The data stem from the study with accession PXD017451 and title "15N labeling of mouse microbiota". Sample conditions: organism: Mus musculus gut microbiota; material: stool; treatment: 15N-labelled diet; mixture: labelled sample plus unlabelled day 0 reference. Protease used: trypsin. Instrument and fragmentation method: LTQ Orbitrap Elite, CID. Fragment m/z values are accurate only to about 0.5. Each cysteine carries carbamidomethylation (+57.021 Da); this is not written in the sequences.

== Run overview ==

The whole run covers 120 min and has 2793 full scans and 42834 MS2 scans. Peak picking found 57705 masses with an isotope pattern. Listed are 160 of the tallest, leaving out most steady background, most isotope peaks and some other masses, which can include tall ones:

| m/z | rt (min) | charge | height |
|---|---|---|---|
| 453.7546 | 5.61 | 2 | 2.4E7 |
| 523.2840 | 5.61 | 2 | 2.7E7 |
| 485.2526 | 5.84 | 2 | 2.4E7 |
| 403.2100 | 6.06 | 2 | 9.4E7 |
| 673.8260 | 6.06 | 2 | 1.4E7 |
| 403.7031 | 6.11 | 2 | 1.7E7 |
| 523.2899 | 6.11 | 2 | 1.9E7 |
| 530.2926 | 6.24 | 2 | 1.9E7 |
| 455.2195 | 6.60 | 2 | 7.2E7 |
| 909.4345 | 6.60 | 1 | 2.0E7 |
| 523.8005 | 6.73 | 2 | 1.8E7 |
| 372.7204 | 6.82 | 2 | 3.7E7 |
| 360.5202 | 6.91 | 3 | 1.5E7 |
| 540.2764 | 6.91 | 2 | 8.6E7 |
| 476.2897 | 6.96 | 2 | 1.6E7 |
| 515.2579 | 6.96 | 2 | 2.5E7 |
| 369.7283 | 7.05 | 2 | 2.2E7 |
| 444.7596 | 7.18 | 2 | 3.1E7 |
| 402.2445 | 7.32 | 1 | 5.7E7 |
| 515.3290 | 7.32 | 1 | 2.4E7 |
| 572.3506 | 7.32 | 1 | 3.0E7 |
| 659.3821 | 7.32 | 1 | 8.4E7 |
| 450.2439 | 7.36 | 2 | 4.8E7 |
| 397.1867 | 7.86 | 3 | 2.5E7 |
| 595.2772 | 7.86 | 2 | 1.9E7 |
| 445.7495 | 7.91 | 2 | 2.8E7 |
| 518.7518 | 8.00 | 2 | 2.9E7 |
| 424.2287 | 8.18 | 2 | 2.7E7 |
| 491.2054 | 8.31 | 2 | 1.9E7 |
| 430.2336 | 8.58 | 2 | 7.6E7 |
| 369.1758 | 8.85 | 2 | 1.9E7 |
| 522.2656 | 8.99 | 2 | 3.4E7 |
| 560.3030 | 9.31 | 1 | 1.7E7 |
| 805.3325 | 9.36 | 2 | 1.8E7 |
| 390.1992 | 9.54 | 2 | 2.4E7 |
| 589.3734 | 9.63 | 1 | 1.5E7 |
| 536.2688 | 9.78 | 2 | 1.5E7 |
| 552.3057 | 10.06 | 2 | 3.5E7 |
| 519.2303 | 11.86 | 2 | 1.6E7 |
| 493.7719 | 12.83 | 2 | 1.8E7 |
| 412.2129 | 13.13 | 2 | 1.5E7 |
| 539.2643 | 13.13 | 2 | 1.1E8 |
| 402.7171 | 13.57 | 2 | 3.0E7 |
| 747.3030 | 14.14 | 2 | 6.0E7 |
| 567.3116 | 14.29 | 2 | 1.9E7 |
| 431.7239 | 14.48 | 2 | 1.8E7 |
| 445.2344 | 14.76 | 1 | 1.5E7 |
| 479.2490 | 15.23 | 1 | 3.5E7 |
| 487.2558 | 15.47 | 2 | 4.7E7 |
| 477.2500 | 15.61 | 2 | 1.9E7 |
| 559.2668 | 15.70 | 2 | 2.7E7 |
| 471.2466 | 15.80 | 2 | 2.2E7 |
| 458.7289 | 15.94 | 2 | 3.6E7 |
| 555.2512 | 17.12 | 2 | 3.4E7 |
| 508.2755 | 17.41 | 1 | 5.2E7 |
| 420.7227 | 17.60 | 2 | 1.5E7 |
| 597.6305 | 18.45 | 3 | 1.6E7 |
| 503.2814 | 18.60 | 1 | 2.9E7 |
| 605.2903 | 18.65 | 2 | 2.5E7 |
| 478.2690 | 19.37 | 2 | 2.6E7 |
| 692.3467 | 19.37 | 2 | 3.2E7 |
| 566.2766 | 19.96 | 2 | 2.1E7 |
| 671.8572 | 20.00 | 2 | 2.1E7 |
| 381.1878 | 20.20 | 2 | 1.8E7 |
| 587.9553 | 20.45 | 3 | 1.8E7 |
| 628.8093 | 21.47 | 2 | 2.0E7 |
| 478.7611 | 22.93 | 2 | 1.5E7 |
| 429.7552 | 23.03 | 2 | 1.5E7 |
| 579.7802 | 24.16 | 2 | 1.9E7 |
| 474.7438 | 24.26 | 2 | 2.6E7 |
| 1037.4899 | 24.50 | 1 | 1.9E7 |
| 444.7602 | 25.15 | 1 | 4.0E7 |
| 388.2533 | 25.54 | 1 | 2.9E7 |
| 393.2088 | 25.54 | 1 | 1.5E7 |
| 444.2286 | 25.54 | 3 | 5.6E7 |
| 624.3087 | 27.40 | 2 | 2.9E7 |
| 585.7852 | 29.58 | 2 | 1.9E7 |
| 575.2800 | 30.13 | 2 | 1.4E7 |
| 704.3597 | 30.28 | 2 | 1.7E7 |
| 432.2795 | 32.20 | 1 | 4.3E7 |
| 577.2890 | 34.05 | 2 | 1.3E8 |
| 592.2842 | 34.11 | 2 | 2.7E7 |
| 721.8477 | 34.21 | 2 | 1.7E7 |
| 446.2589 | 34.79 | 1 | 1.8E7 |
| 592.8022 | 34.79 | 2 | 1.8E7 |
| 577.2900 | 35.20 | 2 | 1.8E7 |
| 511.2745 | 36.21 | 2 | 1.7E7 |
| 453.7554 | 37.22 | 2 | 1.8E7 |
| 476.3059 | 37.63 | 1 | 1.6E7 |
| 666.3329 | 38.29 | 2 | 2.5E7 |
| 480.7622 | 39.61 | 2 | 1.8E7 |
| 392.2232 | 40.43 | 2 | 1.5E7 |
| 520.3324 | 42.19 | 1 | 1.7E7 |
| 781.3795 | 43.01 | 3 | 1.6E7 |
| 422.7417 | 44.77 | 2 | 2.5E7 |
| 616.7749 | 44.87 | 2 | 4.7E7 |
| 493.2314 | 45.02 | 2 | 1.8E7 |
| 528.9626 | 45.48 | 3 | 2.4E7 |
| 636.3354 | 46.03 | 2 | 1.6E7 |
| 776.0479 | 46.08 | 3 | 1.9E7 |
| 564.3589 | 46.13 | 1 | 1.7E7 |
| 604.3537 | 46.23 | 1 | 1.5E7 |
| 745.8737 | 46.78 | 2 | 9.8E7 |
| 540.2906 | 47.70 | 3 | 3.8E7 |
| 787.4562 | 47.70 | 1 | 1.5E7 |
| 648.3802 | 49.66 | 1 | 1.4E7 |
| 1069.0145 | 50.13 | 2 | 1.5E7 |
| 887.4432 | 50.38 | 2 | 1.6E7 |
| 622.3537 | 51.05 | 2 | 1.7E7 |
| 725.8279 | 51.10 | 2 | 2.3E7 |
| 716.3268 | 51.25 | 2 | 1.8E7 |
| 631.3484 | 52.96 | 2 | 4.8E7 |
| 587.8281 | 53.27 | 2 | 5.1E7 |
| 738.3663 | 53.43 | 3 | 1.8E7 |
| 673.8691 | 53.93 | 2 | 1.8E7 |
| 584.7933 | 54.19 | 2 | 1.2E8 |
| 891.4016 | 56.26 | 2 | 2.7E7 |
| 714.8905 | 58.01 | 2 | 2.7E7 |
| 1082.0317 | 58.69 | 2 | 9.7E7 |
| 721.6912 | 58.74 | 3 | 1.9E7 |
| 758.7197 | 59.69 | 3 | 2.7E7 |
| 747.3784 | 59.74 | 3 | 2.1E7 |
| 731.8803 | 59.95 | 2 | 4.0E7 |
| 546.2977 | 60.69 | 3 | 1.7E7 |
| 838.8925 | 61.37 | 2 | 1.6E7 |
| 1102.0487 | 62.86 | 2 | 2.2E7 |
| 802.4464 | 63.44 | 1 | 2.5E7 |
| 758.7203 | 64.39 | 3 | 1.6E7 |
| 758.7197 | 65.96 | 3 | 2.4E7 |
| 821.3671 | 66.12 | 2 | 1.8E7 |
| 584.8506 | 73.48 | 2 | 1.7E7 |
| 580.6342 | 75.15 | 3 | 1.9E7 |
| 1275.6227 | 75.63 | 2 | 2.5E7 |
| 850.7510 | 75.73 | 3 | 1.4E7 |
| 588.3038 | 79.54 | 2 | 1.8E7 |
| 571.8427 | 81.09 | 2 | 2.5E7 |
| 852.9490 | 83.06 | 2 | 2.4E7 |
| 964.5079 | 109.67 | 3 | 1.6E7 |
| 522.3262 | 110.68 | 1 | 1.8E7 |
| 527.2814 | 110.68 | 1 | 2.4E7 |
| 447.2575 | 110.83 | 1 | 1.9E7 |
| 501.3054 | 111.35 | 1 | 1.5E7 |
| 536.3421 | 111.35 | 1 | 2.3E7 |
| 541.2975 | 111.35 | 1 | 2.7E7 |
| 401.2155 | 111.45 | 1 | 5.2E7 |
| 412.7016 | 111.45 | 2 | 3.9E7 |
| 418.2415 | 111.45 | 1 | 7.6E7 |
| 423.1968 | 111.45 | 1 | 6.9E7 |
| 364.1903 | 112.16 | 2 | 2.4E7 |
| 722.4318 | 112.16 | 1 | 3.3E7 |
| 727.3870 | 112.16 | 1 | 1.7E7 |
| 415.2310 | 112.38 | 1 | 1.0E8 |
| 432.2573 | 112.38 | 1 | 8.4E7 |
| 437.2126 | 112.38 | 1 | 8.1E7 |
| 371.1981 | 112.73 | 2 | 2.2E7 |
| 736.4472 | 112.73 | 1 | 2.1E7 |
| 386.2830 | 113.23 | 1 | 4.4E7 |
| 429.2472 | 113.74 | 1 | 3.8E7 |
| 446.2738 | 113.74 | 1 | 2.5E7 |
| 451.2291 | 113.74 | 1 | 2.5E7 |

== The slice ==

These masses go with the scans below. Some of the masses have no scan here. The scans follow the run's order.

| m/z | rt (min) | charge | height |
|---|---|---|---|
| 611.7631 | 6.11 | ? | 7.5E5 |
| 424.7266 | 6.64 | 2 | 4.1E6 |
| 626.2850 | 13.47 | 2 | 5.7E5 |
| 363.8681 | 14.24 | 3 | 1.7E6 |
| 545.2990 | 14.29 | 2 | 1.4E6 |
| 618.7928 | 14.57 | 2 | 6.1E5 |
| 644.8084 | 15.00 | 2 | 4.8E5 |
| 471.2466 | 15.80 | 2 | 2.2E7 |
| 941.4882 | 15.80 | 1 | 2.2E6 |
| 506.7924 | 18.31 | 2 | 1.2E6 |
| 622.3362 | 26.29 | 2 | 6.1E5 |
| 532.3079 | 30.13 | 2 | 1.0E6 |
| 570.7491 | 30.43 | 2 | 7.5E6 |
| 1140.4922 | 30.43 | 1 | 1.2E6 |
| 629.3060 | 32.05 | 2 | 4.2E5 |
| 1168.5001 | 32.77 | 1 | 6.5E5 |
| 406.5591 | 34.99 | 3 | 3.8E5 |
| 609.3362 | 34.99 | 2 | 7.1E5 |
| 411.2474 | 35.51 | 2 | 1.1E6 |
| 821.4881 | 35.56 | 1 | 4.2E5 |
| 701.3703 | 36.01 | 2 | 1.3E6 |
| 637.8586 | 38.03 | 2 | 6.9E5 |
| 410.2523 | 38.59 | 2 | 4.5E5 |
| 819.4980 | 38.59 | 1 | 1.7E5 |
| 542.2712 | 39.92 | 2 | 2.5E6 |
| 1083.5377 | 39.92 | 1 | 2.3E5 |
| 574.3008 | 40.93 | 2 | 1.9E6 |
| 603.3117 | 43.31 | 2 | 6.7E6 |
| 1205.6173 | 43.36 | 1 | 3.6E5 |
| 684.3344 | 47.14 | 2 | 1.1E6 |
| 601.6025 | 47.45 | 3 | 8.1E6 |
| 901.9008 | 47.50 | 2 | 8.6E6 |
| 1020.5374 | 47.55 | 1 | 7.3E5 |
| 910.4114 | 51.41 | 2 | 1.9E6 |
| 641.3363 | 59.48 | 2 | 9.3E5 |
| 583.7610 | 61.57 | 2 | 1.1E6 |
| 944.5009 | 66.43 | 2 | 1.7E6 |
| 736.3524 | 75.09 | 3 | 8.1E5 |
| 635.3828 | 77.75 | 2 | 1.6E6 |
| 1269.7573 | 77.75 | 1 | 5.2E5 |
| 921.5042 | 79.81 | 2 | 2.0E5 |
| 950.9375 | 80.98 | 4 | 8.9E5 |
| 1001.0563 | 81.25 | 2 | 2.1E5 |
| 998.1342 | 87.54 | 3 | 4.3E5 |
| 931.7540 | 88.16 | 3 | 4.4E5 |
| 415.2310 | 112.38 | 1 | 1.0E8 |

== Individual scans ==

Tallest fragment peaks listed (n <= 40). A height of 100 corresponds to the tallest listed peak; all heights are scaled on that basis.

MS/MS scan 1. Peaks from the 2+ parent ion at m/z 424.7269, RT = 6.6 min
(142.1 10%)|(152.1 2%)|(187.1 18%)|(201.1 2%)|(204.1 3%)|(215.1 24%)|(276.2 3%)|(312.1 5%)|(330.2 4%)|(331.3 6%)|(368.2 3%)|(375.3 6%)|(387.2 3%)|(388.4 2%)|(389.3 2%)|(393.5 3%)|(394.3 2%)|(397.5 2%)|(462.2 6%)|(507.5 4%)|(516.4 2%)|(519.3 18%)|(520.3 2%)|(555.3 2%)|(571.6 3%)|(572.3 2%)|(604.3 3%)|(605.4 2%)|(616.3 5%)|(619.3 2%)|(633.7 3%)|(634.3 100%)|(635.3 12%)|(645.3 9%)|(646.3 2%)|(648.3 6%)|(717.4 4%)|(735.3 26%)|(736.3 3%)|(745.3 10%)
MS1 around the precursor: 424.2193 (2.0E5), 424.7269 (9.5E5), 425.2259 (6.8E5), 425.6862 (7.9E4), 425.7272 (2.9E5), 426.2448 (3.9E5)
Sequence: ITDGSVTR
ID confidence: very high, 99%
Peak annotations: y2 276.2 | y3 375.3 | y4 462.2 | y5 519.3 | y6 634.3 | y7 735.3 | y7^2 368.2 | b2 215.1 | b3 330.2 | b4 387.2 | y6-H2O 616.3 | y7-H2O 717.4 | b3-H2O 312.1 | b6-H2O 555.3 | a2 187.1 | y5+i 520.3 | y6+i 635.3 | y7+i 736.3

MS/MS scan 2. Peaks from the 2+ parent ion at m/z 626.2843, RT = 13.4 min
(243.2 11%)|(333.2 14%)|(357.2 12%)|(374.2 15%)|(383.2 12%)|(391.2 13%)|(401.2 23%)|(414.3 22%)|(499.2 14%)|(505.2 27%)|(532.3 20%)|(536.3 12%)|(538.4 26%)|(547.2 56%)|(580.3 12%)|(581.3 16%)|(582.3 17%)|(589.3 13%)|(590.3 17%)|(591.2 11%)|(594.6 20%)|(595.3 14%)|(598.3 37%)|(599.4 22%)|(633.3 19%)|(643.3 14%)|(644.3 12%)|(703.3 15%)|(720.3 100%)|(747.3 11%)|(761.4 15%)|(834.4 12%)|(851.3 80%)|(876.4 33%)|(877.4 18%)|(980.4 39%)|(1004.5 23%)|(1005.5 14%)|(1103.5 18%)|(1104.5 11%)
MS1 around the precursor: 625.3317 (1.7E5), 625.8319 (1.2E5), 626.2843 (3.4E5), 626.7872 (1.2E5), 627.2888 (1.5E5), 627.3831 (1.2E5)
Sequence: SALEMSQNSER
ID confidence: very high, 99%
Peak annotations: y3 391.2 | y4 505.2 | y5 633.3 | y6 720.3 | y7 851.3 | y8 980.4 | y9^2 547.2 | b4 401.2 | b5 532.3 | b7 747.3 | y3-NH3 374.2 | y6-NH3 703.3 | b4-H2O 383.2

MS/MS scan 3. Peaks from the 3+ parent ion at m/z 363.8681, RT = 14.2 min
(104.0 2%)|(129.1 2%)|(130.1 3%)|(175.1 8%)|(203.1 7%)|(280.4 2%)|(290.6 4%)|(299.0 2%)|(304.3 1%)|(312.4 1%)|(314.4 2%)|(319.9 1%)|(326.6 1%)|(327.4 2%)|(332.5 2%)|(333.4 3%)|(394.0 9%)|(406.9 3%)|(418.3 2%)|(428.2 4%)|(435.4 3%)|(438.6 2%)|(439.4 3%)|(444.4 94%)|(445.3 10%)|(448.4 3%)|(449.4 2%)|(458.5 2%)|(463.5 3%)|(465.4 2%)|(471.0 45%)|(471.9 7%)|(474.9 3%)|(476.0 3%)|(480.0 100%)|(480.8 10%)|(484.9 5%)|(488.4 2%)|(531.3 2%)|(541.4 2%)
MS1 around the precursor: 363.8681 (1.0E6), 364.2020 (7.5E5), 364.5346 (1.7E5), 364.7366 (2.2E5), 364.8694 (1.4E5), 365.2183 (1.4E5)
Sequence: MATVRPGVMK
ID confidence: very high, 99%
Peak annotations: y5 531.3 | y7^2 394.0 | y8^2 444.4 | y9^2 480.0 | b2 203.1 | b8^2 406.9 | y1-NH3 130.1 | y9-H2O^2 471.0 | a2 175.1

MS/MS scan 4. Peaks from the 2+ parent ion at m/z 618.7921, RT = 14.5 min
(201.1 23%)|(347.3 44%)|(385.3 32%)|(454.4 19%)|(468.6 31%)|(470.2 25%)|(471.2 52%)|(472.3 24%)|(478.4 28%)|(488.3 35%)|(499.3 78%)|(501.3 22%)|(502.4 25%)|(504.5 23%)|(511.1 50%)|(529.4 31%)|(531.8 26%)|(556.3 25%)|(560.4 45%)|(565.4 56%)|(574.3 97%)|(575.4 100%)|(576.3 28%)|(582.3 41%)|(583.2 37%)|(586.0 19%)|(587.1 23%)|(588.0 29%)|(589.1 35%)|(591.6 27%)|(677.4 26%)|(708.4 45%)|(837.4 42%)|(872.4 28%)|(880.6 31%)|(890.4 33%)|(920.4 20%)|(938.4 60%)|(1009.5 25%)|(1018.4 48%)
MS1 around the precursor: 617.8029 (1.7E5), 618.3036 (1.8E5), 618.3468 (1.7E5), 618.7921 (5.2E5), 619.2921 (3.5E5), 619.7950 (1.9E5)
Sequence: VGAATETEMKEA
ID confidence: very high, 99%
Peak annotations: y3 347.3 | y4 478.4 | y6 708.4 | y7 837.4 | y8 938.4 | y9 1009.5 | b6 529.4 | b9 890.4 | b10 1018.4 | b11^2 574.3 | y2-H2O 201.1 | y8-H2O 920.4 | y10-H2O^2 531.8 | b9-H2O 872.4

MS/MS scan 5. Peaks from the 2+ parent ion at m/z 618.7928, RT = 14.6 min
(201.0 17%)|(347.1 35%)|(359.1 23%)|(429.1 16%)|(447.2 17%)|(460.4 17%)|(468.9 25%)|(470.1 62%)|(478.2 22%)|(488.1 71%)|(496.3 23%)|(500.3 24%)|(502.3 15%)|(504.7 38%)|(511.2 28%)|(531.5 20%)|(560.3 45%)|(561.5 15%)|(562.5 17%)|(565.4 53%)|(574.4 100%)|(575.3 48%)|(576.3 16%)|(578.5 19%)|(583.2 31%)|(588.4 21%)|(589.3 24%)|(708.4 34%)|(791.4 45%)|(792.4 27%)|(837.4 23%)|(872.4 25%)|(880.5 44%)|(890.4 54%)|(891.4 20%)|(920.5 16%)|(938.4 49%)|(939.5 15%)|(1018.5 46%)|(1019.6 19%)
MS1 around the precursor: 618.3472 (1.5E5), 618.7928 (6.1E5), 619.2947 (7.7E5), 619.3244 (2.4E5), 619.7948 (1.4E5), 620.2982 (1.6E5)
The same precursor as scan 4 and at about the same time. The peaks in common include that scan's b9, b10, b11^2, y3, y4, y6, y7 and y8.
Sequence: VGAATETEMKEA
ID confidence: very high, 99%
Peak annotations: y3 347.1 | y4 478.2 | y6 708.4 | y7 837.4 | y8 938.4 | y8^2 470.1 | b9 890.4 | b10 1018.5 | b11^2 574.4 | y2-H2O 201.0 | y5-H2O 589.3 | y8-H2O 920.5 | y9-H2O^2 496.3 | b6-H2O 511.2 | b9-H2O 872.4 | b9+i 891.4 | y8+i 939.5 | b10+i 1019.6

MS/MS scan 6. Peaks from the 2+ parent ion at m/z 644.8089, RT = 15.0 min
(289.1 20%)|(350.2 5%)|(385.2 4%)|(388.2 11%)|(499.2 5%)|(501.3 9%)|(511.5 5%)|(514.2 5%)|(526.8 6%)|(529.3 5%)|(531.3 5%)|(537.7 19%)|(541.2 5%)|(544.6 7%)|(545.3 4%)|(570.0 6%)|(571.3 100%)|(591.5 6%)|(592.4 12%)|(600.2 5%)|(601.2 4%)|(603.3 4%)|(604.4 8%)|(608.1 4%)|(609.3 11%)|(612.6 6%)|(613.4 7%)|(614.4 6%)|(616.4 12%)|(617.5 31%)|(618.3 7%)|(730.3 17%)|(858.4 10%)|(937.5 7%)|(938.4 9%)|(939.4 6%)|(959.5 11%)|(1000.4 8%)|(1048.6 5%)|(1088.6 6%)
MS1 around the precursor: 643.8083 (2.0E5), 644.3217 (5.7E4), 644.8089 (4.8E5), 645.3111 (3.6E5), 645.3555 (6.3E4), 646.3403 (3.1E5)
Sequence: AEETQNDLVGGR
ID confidence: very high, 99%
Peak annotations: y3 289.1 | y4 388.2 | y5 501.3 | y6 616.4 | y7 730.3 | y8 858.4 | y9 959.5 | y10 1088.6 | y11^2 609.3 | b9 1000.4 | b5-H2O 541.2 | a5 531.3

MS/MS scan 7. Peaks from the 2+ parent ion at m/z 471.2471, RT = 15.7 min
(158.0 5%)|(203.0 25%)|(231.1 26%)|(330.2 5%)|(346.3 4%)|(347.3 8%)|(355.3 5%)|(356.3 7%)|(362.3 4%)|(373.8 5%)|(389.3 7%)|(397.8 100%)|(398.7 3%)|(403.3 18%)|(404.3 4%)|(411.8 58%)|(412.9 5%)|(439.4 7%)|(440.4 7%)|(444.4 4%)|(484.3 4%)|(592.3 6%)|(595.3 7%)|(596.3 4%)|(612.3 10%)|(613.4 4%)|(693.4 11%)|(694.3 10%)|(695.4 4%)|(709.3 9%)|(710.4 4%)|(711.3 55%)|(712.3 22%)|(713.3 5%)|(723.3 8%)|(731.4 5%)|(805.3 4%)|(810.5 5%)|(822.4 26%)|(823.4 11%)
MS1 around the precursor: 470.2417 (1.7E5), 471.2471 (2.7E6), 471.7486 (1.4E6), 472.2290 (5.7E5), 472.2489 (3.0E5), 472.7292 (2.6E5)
Sequence: MVVQHNLT
ID confidence: very high, 99%
Peak annotations: y4 484.3 | y5 612.3 | y6 711.3 | y6^2 356.3 | y7 810.5 | b2 231.1 | b6 709.3 | b7 822.4 | b7^2 411.8 | y6-H2O 693.4 | b7-NH3 805.3 | a2 203.0 | y5+i 613.4 | b6+i 710.4 | y6+i 712.3 | b7+i 823.4

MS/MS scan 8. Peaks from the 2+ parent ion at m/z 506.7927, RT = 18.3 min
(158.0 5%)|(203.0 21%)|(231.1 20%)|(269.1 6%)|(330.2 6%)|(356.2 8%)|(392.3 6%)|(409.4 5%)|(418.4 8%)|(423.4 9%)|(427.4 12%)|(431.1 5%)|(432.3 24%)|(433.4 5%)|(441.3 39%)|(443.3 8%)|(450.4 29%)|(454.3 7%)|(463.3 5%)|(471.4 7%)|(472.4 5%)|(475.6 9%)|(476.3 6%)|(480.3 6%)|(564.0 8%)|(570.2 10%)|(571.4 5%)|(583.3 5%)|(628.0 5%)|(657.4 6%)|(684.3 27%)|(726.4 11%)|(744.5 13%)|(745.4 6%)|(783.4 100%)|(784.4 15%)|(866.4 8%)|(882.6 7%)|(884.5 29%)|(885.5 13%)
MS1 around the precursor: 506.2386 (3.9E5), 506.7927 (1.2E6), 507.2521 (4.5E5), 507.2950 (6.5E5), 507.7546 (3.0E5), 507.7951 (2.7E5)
Sequence: KTGGVTISHL
ID confidence: very high, 99%
Peak annotations: y3 356.2 | y5 570.2 | y7 726.4 | y8 783.4 | y8^2 392.3 | y9 884.5 | b5 443.3 | b7 657.4 | b8 744.5 | b9^2 441.3 | y9-H2O 866.4 | b8+i 745.4 | y8+i 784.4 | y9+i 885.5

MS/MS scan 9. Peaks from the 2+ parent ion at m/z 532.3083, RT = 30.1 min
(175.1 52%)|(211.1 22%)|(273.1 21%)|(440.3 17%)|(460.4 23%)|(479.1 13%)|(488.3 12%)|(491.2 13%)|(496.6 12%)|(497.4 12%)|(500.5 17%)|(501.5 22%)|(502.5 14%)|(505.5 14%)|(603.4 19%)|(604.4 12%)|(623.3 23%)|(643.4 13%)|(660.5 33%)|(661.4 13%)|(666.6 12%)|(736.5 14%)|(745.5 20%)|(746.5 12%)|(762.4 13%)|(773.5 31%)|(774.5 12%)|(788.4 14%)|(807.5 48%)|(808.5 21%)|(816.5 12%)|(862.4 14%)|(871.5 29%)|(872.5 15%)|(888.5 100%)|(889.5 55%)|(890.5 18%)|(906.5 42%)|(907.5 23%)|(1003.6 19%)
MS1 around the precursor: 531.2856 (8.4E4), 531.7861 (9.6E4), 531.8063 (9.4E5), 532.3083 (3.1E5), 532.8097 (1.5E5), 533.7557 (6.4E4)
Sequence: RVALYGIDR isolated at M+1
ID confidence: very high, 99%
Peak annotations: y1 175.1 | y4 460.4 | y5 623.3 | y6 736.5 | y7 807.5 | y8 906.5 | b4 440.3 | b5 603.4 | b6 660.5 | b7 773.5 | b8 888.5 | y2-NH3 273.1 | b6-NH3 643.4 | b8-NH3 871.5 | a7 745.5 | b6+i 661.4 | b7+i 774.5 | y7+i 808.5 | b8-NH3+i 872.5 | b8+i 889.5 | y8+i 907.5

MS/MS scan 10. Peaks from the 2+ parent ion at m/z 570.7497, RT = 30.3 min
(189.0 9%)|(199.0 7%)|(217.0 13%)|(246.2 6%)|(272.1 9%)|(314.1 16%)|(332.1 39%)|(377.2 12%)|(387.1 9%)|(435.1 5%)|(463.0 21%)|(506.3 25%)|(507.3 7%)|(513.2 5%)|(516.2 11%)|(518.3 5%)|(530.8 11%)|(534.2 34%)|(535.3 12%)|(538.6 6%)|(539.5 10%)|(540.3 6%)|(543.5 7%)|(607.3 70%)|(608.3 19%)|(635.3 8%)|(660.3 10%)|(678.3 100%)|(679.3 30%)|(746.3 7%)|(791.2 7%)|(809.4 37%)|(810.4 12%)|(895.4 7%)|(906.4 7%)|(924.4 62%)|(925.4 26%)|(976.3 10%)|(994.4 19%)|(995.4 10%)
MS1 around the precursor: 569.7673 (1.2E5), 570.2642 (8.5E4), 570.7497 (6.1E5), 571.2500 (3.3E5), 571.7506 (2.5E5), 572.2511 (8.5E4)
Sequence: DTDMATEMVK
ID confidence: very high, 99%
Peak annotations: y2 246.2 | y3 377.2 | y4 506.3 | y5 607.3 | y6 678.3 | y7 809.4 | y8 924.4 | y9^2 513.2 | b2 217.0 | b3 332.1 | b5 534.2 | b6 635.3 | b8 895.4 | b9 994.4 | y6-H2O 660.3 | y7-H2O 791.2 | y8-H2O 906.4 | b2-H2O 199.0 | b3-H2O 314.1 | b5-H2O 516.2 | b7-H2O 746.3 | b9-H2O 976.3 | a2 189.0 | a4 435.1 | b4 or y8^2 463.0 | y4+i 507.3 | b5+i 535.3 | y5+i 608.3 | y6+i 679.3 | y7+i 810.4 | y8+i 925.4 | b9+i 995.4

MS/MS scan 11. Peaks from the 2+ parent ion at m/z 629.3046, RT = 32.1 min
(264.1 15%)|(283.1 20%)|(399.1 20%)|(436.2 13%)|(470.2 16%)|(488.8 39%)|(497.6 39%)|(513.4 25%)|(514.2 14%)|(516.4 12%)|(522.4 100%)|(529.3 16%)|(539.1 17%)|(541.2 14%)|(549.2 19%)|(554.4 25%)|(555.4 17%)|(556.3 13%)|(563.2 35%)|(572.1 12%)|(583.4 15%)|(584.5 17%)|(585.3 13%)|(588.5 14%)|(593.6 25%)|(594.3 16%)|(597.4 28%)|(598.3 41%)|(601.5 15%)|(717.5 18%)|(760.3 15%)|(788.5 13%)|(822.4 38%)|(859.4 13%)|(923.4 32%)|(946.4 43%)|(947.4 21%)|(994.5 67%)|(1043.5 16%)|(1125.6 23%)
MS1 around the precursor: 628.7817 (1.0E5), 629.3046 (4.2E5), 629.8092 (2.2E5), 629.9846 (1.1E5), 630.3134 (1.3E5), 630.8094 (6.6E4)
Sequence: MVVQHNLTAMN
ID confidence: very high, 99%
Peak annotations: y2 264.1 | y4 436.2 | y5 549.2 | b7 822.4 | b8 923.4 | b9 994.5 | b10 1125.6 | b10^2 563.2

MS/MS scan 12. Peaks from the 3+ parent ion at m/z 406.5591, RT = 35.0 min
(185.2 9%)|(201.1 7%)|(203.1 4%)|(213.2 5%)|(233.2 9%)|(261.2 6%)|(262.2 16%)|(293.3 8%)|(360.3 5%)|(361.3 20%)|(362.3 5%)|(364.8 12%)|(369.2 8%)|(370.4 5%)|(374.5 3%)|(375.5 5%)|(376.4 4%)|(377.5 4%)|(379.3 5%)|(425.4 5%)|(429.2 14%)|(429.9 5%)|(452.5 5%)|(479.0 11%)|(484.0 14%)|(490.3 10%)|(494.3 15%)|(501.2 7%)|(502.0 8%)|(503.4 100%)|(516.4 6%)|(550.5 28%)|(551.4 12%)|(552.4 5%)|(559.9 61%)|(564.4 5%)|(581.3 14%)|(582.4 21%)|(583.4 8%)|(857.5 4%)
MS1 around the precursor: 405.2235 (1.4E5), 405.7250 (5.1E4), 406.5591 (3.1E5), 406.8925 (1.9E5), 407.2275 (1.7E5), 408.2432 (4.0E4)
Sequence: VLRPFDEVSR
ID confidence: very high, 98%
Peak annotations: y2 262.2 | y3 361.3 | y4 490.3 | y7^2 425.4 | y8^2 503.4 | y9^2 559.9 | b2 213.2 | b3 369.2 | b6^2 364.8 | b7 857.5 | b7^2 429.2 | b8^2 479.0 | y8-H2O^2 494.3 | a2 or b3^2 185.2 | y3+i 362.3

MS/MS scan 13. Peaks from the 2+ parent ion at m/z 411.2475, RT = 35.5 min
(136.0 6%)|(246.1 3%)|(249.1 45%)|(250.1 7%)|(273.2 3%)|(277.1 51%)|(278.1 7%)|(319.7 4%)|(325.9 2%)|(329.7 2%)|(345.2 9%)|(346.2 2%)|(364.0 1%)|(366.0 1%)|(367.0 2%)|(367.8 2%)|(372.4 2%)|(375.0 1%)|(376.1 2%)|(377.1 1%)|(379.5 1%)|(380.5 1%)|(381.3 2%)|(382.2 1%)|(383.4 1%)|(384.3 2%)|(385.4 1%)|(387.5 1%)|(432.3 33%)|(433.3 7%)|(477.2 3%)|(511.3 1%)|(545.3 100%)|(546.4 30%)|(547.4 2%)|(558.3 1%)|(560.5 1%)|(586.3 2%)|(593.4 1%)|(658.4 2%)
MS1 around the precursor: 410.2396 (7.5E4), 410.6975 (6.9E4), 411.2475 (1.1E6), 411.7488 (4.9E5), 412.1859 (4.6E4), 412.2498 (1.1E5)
Sequence: YLISVAR
ID confidence: very high, 99%
Peak annotations: y2 246.1 | y3 345.2 | y4 432.3 | y5 545.3 | y5^2 273.2 | y6 658.4 | b2 277.1 | b4 477.2 | a2 249.1 | y4+i 433.3 | y5+i 546.4

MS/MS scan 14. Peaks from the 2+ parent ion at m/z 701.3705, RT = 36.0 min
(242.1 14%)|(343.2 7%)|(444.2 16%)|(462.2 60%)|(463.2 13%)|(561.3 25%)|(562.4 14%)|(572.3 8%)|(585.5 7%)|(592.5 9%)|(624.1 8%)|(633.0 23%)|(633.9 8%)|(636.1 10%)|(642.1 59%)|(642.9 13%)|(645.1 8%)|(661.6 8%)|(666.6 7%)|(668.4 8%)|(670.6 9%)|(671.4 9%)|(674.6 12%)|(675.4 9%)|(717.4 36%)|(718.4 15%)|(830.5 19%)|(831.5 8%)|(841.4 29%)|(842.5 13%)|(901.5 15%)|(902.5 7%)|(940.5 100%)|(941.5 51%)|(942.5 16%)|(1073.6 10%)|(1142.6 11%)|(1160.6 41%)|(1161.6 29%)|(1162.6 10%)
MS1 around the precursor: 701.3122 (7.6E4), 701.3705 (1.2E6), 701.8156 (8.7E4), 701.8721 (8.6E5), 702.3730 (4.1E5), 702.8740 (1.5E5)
Sequence: LQSGDALRVPSGTT
ID confidence: very high, 99%
Peak annotations: y5 462.2 | y6 561.3 | y7 717.4 | y8 830.5 | y9 901.5 | y11 1073.6 | y12 1160.6 | y13^2 645.1 | b2 242.1 | b6 572.3 | b8 841.4 | b9 940.5 | b13^2 642.1 | y5-H2O 444.2 | y12-H2O 1142.6 | b7-NH3 668.4 | y5+i 463.2 | y7+i 718.4 | y8+i 831.5 | b8+i 842.5 | y9+i 902.5 | b9+i 941.5 | y12+i 1161.6

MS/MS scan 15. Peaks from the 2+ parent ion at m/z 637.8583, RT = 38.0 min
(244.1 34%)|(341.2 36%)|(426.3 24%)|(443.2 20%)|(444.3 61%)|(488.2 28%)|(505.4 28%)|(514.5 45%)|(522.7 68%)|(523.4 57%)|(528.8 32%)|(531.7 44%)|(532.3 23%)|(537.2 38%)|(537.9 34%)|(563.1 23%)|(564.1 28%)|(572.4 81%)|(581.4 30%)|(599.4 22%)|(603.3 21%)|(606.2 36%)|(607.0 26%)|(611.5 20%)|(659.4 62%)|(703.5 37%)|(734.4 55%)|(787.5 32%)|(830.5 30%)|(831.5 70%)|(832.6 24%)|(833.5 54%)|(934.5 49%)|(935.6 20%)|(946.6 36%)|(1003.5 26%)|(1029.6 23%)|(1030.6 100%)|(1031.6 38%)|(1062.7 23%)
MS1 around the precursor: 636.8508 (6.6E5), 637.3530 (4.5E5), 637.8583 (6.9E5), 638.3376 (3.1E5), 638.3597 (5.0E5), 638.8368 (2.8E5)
Sequence: IVQFQSKPNTI
ID confidence: very high, 99%
Peak annotations: y4 444.3 | y5 572.4 | y6 659.4 | y7 787.5 | y8 934.5 | y9 1062.7 | y10^2 581.4 | b3 341.2 | b4 488.2 | b6 703.5 | b7 831.5 | y4-H2O 426.3 | b5-NH3 599.4 | b7+i 832.6 | y8+i 935.6

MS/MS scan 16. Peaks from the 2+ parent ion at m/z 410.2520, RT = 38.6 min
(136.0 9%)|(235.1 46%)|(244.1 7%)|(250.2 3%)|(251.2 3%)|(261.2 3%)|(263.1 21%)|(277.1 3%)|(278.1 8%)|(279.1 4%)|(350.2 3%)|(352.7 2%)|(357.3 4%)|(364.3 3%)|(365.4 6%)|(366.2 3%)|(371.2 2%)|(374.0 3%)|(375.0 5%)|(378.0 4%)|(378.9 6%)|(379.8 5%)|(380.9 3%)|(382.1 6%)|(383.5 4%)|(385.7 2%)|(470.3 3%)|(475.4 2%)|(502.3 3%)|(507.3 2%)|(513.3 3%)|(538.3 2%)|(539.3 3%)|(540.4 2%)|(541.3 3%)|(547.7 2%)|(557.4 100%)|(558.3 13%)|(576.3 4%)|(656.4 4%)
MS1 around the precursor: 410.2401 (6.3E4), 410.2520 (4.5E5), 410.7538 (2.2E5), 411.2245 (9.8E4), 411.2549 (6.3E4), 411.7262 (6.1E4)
Sequence: YVSLIPK
ID confidence: very high, 99%
Peak annotations: y2 244.1 | y3 357.3 | y4 470.3 | y5 557.4 | y6 656.4 | b2 263.1 | b3 350.2 | b5 576.3 | y5-H2O 539.3 | a2 235.1

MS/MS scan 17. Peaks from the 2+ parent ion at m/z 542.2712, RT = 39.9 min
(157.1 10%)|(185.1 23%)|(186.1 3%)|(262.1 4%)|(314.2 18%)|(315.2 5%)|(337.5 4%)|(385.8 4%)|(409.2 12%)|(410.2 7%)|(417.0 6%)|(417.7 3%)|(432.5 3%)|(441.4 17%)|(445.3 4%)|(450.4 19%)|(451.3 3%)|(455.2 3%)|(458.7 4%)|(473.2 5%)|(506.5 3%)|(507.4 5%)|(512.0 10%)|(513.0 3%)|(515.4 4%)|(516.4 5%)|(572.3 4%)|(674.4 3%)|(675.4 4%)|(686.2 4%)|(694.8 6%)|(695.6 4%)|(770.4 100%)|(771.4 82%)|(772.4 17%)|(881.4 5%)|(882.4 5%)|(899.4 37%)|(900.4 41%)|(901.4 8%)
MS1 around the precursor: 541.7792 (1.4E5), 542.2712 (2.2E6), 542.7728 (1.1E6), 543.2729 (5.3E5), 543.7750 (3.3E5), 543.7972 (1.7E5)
Sequence: ALEPTYFDK
ID confidence: very high, 99%
Peak annotations: y2 262.1 | y3 409.2 | y4 572.3 | y6 770.4 | y6^2 385.8 | y7 899.4 | y7^2 450.4 | b2 185.1 | b3 314.2 | b6 675.4 | y7-H2O 881.4 | y7-H2O^2 441.4 | a2 157.1

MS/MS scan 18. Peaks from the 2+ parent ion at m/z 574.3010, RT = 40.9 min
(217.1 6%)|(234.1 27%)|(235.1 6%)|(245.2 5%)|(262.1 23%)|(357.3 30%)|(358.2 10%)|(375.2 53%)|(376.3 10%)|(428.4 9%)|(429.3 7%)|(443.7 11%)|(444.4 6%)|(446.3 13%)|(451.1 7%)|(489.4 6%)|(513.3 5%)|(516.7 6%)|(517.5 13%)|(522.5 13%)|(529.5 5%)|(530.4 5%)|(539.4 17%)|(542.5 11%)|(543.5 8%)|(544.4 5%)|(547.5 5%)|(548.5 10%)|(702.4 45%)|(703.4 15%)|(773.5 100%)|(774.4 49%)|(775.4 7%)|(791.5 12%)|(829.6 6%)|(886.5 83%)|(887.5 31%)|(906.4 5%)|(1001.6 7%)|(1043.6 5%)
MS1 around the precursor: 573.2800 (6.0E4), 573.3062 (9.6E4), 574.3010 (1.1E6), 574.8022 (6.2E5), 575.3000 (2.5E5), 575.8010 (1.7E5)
Sequence: NFLACNAPIK
ID confidence: very high, 99%
Peak annotations: y3 357.3 | y4 428.4 | y5 542.5 | y6 702.4 | y7 773.5 | y8 886.5 | y8^2 443.7 | y9^2 517.5 | b2 262.1 | b3 375.2 | b4 446.3 | b7 791.5 | b9 1001.6 | b2-NH3 245.2 | a2 234.1 | b3+i 376.3 | y6+i 703.4 | y7+i 774.4 | y8+i 887.5

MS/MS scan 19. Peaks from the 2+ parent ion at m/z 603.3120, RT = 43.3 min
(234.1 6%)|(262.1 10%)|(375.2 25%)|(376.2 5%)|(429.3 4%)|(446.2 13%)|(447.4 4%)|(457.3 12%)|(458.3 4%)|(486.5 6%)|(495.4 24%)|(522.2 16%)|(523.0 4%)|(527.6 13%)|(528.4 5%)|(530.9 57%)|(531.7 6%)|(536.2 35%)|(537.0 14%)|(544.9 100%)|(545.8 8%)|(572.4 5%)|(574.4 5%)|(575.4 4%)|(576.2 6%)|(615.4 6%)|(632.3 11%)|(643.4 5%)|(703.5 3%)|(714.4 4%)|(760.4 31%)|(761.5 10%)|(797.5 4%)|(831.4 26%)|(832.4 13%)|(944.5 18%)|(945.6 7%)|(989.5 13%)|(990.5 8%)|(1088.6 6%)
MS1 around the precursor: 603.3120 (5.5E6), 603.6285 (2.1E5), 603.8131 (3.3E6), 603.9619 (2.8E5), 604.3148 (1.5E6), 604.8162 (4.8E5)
Sequence: NFLAGEKDNVV
ID confidence: very high, 99%
Peak annotations: y5 574.4 | y6 703.5 | y7 760.4 | y8 831.4 | y9 944.5 | b2 262.1 | b3 375.2 | b6 632.3 | b9 989.5 | b9^2 495.4 | b10 1088.6 | b10^2 544.9 | b6-NH3 615.4 | a2 234.1 | y4 or b4 446.2 | b3+i 376.2 | y7+i 761.5 | y8+i 832.4 | y9+i 945.6 | b9+i 990.5

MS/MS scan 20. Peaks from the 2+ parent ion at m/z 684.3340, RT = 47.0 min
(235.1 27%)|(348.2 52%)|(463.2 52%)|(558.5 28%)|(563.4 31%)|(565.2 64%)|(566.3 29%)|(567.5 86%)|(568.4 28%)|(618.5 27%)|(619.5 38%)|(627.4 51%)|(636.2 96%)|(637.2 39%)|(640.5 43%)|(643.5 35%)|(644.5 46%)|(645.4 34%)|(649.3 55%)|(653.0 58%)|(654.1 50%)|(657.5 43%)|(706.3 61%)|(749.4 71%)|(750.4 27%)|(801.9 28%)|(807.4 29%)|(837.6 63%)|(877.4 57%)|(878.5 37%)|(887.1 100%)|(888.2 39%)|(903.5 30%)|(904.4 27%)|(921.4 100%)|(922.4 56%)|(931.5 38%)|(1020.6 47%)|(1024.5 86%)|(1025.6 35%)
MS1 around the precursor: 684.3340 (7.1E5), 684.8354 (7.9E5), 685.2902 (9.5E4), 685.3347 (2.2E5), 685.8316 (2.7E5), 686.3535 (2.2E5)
Sequence: NTQFQLADMATK
ID confidence: very high, 99%
Peak annotations: y5 565.2 | y6 636.2 | y7 749.4 | y8 877.4 | y9 1024.5 | y11^2 627.4 | b5 619.5 | y11-H2O^2 or y6-H2O 618.5 | y5+i 566.3 | y6+i 637.2 | y7+i 750.4 | y8+i 878.5 | y9+i 1025.6

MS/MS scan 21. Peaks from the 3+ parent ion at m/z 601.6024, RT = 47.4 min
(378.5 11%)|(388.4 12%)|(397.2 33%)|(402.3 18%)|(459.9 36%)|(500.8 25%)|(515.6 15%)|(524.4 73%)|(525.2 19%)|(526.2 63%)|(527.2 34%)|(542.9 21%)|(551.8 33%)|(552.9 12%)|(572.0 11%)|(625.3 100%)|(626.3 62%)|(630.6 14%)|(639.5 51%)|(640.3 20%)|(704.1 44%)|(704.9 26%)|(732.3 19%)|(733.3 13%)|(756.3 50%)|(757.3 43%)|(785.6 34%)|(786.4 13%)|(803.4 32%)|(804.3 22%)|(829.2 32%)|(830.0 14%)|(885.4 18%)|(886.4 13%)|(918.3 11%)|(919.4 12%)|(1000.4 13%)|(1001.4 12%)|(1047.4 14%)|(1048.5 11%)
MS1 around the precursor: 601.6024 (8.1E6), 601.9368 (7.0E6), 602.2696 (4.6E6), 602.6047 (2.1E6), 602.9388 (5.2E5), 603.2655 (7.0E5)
Sequence: IRDTDMADEMVQ(+0.98)YSK
ID confidence: very high, 98%
Peak annotations: y3 397.2 | y4 526.2 | y5 625.3 | y6 756.3 | y7 885.4 | y8 1000.4 | y8^2 500.8 | b6 732.3 | b7 803.4 | b7^2 402.3 | b8 918.3 | b8^2 459.9 | b9 1047.4 | b9^2 524.4 | b11^2 639.5 | b12^2 704.1 | b13^2 785.6 | b14^2 829.2 | b7+i 804.3 | y7+i 886.4 | b9+i 1048.5

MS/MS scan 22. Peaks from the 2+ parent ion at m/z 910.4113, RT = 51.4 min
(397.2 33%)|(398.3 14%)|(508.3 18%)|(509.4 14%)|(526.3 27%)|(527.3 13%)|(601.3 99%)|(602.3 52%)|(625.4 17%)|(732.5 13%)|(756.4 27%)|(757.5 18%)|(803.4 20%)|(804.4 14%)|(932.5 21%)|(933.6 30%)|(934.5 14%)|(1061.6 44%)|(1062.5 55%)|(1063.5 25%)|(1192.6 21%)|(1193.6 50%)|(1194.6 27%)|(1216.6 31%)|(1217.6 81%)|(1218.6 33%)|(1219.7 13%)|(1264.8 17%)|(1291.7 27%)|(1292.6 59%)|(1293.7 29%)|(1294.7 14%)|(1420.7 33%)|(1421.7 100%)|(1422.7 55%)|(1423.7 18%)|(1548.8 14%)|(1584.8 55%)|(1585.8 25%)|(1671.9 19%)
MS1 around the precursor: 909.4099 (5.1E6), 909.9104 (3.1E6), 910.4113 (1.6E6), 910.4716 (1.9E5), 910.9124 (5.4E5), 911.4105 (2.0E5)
Sequence: IRDTDMAEEM(+15.99)VNYSK isolated at M+2
ID confidence: moderate, 75%
Next best: IRDTDM(+15.99)ADEMVQYSK isolated at M+2 (very low, 15%)
Peak annotations for the first candidate: y3 397.2 | y8^2 508.3 | y10 1217.6 | y13 1548.8 | b5 601.3 | b6 732.5 | b7 803.4 | b8 932.5 | b9 1061.6 | b12 1421.7 | b13 1584.8 | b14 1671.9 | b5+i 602.3 | y10+i 1218.6 | b12+i 1422.7 | b13+i 1585.8

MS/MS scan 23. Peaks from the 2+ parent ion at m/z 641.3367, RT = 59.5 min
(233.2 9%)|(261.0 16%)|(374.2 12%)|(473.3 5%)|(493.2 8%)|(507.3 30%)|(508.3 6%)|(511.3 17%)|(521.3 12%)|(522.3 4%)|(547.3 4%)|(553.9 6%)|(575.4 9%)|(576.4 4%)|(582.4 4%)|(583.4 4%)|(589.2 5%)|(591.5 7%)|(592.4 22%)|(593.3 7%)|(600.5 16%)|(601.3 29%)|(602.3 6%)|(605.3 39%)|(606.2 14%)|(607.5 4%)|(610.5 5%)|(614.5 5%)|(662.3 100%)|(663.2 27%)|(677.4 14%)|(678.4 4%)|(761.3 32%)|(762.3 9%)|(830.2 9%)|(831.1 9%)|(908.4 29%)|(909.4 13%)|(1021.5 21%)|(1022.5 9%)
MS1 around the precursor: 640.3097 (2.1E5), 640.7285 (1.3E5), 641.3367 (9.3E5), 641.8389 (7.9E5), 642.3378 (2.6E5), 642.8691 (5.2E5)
Sequence: FIIFVGPSGCGK
ID confidence: very high, 99%
Peak annotations: y6 605.3 | y7 662.3 | y8 761.3 | y9 908.4 | y10 1021.5 | y10^2 511.3 | b2 261.0 | b3 374.2 | b4 521.3 | b6 677.4 | a2 233.2 | a4 493.2 | a5 592.4 | b4+i 522.3 | y6+i 606.2 | y7+i 663.2 | b6+i 678.4 | y8+i 762.3 | y9+i 909.4 | y10+i 1022.5

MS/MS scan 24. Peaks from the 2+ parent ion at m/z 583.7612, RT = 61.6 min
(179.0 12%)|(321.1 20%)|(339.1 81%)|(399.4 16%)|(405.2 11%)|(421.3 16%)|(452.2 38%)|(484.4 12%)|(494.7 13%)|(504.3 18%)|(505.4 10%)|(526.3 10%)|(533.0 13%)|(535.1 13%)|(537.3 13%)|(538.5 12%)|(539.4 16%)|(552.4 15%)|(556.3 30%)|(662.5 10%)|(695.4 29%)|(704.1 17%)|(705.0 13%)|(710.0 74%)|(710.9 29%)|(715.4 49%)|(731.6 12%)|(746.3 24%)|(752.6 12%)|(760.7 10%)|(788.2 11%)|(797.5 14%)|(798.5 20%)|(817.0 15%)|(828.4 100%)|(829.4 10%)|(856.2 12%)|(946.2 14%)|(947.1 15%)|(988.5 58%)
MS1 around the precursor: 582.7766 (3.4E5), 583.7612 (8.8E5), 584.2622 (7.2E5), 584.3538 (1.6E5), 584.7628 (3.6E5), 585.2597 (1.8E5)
Sequence: GHLLYMLCC
ID confidence: very high, 98%
Peak annotations: y1 179.0 | y2 339.1 | y3 452.2 | y5 746.3 | b4 421.3 | b6 715.4 | b7 828.4 | b8 988.5 | b8^2 494.7 | y2-H2O 321.1 | a5 556.3 | b7+i 829.4

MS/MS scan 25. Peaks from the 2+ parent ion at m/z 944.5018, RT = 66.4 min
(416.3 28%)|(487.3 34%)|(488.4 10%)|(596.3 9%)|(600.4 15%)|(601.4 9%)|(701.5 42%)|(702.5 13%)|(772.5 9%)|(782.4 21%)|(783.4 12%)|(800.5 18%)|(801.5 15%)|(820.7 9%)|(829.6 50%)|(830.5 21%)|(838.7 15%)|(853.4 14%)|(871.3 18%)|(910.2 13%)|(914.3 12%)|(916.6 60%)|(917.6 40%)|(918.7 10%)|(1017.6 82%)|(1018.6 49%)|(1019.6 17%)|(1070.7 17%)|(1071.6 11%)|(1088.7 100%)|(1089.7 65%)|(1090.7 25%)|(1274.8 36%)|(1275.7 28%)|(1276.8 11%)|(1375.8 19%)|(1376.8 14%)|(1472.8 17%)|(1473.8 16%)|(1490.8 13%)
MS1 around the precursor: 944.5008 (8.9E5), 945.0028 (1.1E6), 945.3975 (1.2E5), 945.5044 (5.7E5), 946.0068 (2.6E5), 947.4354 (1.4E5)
Sequence: VLGGADTWATSQTLAGALR
ID confidence: very high, 99%
Peak annotations: y4 416.3 | y5 487.3 | y6 600.4 | y7 701.5 | y8 829.6 | y9 916.6 | y10 1017.6 | y11 1088.7 | y12 1274.8 | y13 1375.8 | y14 1490.8 | y17^2 838.7 | b8 800.5 | b15 1472.8 | y11-H2O 1070.7 | b7-H2O 596.3 | b8-H2O 782.4 | b9-H2O 853.4 | a8 772.5 | y5+i 488.4 | y7+i 702.5 | b8-H2O+i 783.4 | y8+i 830.5 | y9+i 917.6 | y10+i 1018.6 | y11+i 1089.7 | y12+i 1275.7 | y13+i 1376.8

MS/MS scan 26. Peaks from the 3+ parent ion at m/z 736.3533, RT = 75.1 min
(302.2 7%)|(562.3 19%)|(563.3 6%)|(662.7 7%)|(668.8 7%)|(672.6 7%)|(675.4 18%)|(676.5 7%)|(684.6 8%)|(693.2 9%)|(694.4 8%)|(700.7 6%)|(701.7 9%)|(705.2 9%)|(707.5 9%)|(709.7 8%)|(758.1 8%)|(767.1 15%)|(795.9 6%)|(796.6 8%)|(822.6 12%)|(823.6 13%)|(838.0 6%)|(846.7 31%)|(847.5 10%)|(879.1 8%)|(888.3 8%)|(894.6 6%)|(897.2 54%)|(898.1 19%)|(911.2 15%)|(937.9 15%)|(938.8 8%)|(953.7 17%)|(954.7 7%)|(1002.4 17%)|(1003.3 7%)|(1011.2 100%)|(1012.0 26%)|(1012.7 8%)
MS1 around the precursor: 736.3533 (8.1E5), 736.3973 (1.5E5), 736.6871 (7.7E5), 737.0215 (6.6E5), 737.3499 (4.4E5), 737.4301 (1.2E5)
Sequence: SVDLTTDLHSMGQFIQDGSR
ID confidence: high, 90%
Peak annotations: y5 562.3 | y6 675.4 | y7 822.6 | y14^2 795.9 | y15^2 846.7 | y16^2 897.2 | y17^2 953.7 | y18^2 1011.2 | y19^3 707.5 | b13^2 693.2 | b14^2 767.1 | b15^2 823.6 | b13-H2O^2 684.6 | b14-H2O^2 758.1 | y5+i 563.3 | y6+i 676.5

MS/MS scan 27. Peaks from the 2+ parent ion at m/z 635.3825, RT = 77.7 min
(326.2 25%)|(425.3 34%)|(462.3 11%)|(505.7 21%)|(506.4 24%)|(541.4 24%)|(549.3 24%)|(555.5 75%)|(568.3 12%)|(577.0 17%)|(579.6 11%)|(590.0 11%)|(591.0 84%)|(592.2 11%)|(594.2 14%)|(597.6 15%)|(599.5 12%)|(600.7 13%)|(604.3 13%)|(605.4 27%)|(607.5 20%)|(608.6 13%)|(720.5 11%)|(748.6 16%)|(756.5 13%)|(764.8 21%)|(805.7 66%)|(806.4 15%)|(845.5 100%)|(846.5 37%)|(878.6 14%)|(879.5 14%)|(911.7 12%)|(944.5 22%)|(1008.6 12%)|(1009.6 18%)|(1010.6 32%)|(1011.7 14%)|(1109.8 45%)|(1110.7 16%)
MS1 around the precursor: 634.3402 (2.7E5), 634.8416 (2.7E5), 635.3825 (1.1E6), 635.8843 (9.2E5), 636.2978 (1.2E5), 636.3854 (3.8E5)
Sequence: VLIVPQNFVVAA
ID confidence: very high, 99%
Peak annotations: y5 506.4 | y7 748.6 | y8 845.5 | y9 944.5 | b3 326.2 | b4 425.3 | b8 911.7 | b9 1010.6 | b10 1109.8 | y8+i 846.5 | b9+i 1011.7 | b10+i 1110.7

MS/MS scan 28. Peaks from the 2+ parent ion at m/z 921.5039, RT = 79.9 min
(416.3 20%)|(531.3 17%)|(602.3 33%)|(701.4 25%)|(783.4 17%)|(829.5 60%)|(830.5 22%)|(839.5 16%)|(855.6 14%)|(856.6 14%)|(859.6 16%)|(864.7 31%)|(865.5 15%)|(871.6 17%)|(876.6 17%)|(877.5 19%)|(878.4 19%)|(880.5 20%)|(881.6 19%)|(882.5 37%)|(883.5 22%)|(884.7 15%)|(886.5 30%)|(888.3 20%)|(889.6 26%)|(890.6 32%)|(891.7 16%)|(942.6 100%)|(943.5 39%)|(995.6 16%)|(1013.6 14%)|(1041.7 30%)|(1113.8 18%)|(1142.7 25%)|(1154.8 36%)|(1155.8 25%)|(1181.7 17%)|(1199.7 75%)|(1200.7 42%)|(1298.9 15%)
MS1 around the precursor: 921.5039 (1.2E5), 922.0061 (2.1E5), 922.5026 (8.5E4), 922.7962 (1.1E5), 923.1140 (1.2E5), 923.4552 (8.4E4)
Sequence: LEVSDVGTVIQVADGIAR
ID confidence: very high, 99%
Peak annotations: y4 416.3 | y5 531.3 | y6 602.3 | y7 701.4 | y8 829.5 | y9 942.6 | y10 1041.7 | y11 1142.7 | y12 1199.7 | y13 1298.9 | b10 1013.6 | y12-H2O 1181.7 | b8-H2O 783.4 | b9-H2O 882.5 | b10-H2O 995.6 | y8+i 830.5 | b9-H2O+i 883.5 | y9+i 943.5 | y12+i 1200.7

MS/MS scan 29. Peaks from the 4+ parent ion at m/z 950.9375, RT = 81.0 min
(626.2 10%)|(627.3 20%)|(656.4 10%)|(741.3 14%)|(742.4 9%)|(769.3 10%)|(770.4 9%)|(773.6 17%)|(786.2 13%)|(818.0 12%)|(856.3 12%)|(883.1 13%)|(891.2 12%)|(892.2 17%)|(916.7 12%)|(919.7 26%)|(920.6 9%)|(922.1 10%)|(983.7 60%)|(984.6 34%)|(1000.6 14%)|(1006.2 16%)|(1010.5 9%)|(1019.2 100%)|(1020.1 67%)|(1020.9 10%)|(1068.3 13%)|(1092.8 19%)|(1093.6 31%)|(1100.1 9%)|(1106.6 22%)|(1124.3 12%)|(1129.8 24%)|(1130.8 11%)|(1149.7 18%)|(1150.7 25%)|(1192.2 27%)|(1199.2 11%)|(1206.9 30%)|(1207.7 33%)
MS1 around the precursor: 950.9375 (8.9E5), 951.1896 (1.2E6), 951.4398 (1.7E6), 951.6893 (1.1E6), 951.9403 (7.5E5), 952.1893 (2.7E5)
Sequence: unidentified

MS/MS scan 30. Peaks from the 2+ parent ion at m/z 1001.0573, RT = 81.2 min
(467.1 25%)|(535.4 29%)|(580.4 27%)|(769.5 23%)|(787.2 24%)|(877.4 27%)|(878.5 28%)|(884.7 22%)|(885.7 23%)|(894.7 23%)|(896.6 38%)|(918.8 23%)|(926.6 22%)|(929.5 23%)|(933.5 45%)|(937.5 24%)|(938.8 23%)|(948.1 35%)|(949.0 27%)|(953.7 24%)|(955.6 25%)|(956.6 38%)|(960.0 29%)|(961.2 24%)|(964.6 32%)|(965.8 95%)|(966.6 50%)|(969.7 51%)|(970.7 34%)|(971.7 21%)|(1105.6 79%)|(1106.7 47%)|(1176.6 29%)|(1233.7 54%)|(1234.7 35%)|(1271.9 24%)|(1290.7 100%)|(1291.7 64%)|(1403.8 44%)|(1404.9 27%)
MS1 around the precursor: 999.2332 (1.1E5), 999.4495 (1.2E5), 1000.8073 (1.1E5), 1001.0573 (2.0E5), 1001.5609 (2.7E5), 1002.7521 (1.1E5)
Sequence: AAAAISIIGGADGPTSIFLAGK
ID confidence: high, 90%
Peak annotations: y5 535.4 | y9 933.5 | y11 1105.6 | y12 1176.6 | y13 1233.7 | y14 1290.7 | y15 1403.8 | y19^2 894.7 | y21^2 965.8 | b11 896.6 | y19-H2O^2 885.7 | b6-H2O 467.1 | b7-H2O 580.4 | b11-H2O 878.5 | y11+i 1106.7 | y13+i 1234.7 | y14+i 1291.7 | y15+i 1404.9

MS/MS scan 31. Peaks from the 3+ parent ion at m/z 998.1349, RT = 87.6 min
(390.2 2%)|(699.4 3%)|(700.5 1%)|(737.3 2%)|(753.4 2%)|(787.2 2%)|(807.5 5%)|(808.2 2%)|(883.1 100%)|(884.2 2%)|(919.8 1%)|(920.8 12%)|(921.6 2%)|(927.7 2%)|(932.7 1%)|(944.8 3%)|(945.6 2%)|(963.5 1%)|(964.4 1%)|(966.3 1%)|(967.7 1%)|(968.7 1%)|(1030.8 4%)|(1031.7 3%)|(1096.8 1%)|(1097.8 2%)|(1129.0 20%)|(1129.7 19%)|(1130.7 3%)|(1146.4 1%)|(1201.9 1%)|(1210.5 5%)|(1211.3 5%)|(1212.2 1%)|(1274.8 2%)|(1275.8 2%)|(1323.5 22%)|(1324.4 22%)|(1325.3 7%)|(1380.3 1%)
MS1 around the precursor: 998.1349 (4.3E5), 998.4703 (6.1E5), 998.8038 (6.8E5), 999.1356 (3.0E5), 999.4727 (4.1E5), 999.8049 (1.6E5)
Sequence: SGGGGGGRFSGGGFCGSSGGGFGSKSLVNLGGGR isolated at M+1
ID confidence: low, 60%
Peak annotations: b28^2 1210.5 | b30^2 1323.5 | b30^3 883.1 | b32^3 920.8

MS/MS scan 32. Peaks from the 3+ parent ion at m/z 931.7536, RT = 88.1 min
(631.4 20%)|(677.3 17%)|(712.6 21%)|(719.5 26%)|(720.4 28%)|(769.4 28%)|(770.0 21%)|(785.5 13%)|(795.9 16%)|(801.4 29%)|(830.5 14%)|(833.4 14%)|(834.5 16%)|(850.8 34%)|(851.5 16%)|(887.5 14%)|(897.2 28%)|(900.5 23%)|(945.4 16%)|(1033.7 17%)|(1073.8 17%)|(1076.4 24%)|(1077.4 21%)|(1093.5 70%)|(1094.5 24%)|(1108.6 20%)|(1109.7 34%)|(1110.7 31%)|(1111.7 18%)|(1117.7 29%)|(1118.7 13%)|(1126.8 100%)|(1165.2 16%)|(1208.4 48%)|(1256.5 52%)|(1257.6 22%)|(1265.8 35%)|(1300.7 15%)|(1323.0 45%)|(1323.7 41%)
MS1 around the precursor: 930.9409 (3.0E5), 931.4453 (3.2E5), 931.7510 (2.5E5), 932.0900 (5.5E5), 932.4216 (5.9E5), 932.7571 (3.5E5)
Sequence: DRDIAMVFQNYALYPHMSVYDNM
ID confidence: very high, 99%
Peak annotations: y9 1093.5 | y10 1256.5 | b7 801.4 | b11^2 677.3 | b13^2 769.4 | b14^2 850.8 | b17^2 1033.7 | b19^2 1126.8 | b20^2 1208.4 | b21^2 1265.8 | b22^2 1323.0 | b19-H2O^2 1117.7 | b9 or y9-NH3 1076.4 | y9+i 1094.5 | y10+i 1257.6

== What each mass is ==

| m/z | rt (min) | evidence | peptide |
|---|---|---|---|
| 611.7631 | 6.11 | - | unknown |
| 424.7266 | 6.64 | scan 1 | ITDGSVTR |
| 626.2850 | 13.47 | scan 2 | SALEMSQNSER |
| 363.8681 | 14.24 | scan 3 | MATVRPGVMK |
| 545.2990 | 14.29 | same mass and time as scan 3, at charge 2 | MATVRPGVMK |
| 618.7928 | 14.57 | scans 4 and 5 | VGAATETEMKEA |
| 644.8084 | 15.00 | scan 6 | AEETQNDLVGGR |
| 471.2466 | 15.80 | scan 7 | MVVQHNLT |
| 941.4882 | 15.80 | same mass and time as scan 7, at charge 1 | MVVQHNLT |
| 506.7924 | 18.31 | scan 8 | KTGGVTISHL |
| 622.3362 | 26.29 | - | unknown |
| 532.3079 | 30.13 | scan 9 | RVALYGIDR isolated at M+1 |
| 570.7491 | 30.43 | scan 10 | DTDMATEMVK |
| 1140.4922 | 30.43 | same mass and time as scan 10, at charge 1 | DTDMATEMVK |
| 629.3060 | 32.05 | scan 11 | MVVQHNLTAMN |
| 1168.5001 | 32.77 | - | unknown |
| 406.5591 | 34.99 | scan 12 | VLRPFDEVSR |
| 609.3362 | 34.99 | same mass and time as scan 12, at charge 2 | VLRPFDEVSR |
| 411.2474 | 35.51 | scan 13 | YLISVAR |
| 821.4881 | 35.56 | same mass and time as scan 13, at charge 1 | YLISVAR |
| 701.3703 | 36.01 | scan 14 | LQSGDALRVPSGTT |
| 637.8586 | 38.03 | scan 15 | IVQFQSKPNTI |
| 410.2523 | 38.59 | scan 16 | YVSLIPK |
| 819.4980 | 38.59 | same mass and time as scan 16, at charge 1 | YVSLIPK |
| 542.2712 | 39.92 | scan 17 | ALEPTYFDK |
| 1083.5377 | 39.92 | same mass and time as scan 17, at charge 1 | ALEPTYFDK |
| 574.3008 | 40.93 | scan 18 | NFLACNAPIK |
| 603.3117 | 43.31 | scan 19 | NFLAGEKDNVV |
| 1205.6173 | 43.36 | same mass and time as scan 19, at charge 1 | NFLAGEKDNVV |
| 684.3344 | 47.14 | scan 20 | NTQFQLADMATK |
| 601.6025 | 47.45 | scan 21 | IRDTDMADEMVQ(+0.98)YSK |
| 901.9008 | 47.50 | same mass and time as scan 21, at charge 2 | IRDTDMADEMVQ(+0.98)YSK |
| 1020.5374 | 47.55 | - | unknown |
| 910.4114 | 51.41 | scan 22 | IRDTDMAEEM(+15.99)VNYSK isolated at M+2 (uncertain) |
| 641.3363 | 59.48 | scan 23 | FIIFVGPSGCGK |
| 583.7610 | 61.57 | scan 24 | GHLLYMLCC |
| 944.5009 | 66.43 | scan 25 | VLGGADTWATSQTLAGALR |
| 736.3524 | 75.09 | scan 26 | SVDLTTDLHSMGQFIQDGSR |
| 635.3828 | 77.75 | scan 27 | VLIVPQNFVVAA |
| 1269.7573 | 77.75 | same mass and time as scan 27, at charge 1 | VLIVPQNFVVAA |
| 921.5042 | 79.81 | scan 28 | LEVSDVGTVIQVADGIAR |
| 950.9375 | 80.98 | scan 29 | unknown |
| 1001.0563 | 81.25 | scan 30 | AAAAISIIGGADGPTSIFLAGK |
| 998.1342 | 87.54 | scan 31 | SGGGGGGRFSGGGFCGSSGGGFGSKSLVNLGGGR isolated at M+1 (uncertain) |
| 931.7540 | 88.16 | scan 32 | DRDIAMVFQNYALYPHMSVYDNM |
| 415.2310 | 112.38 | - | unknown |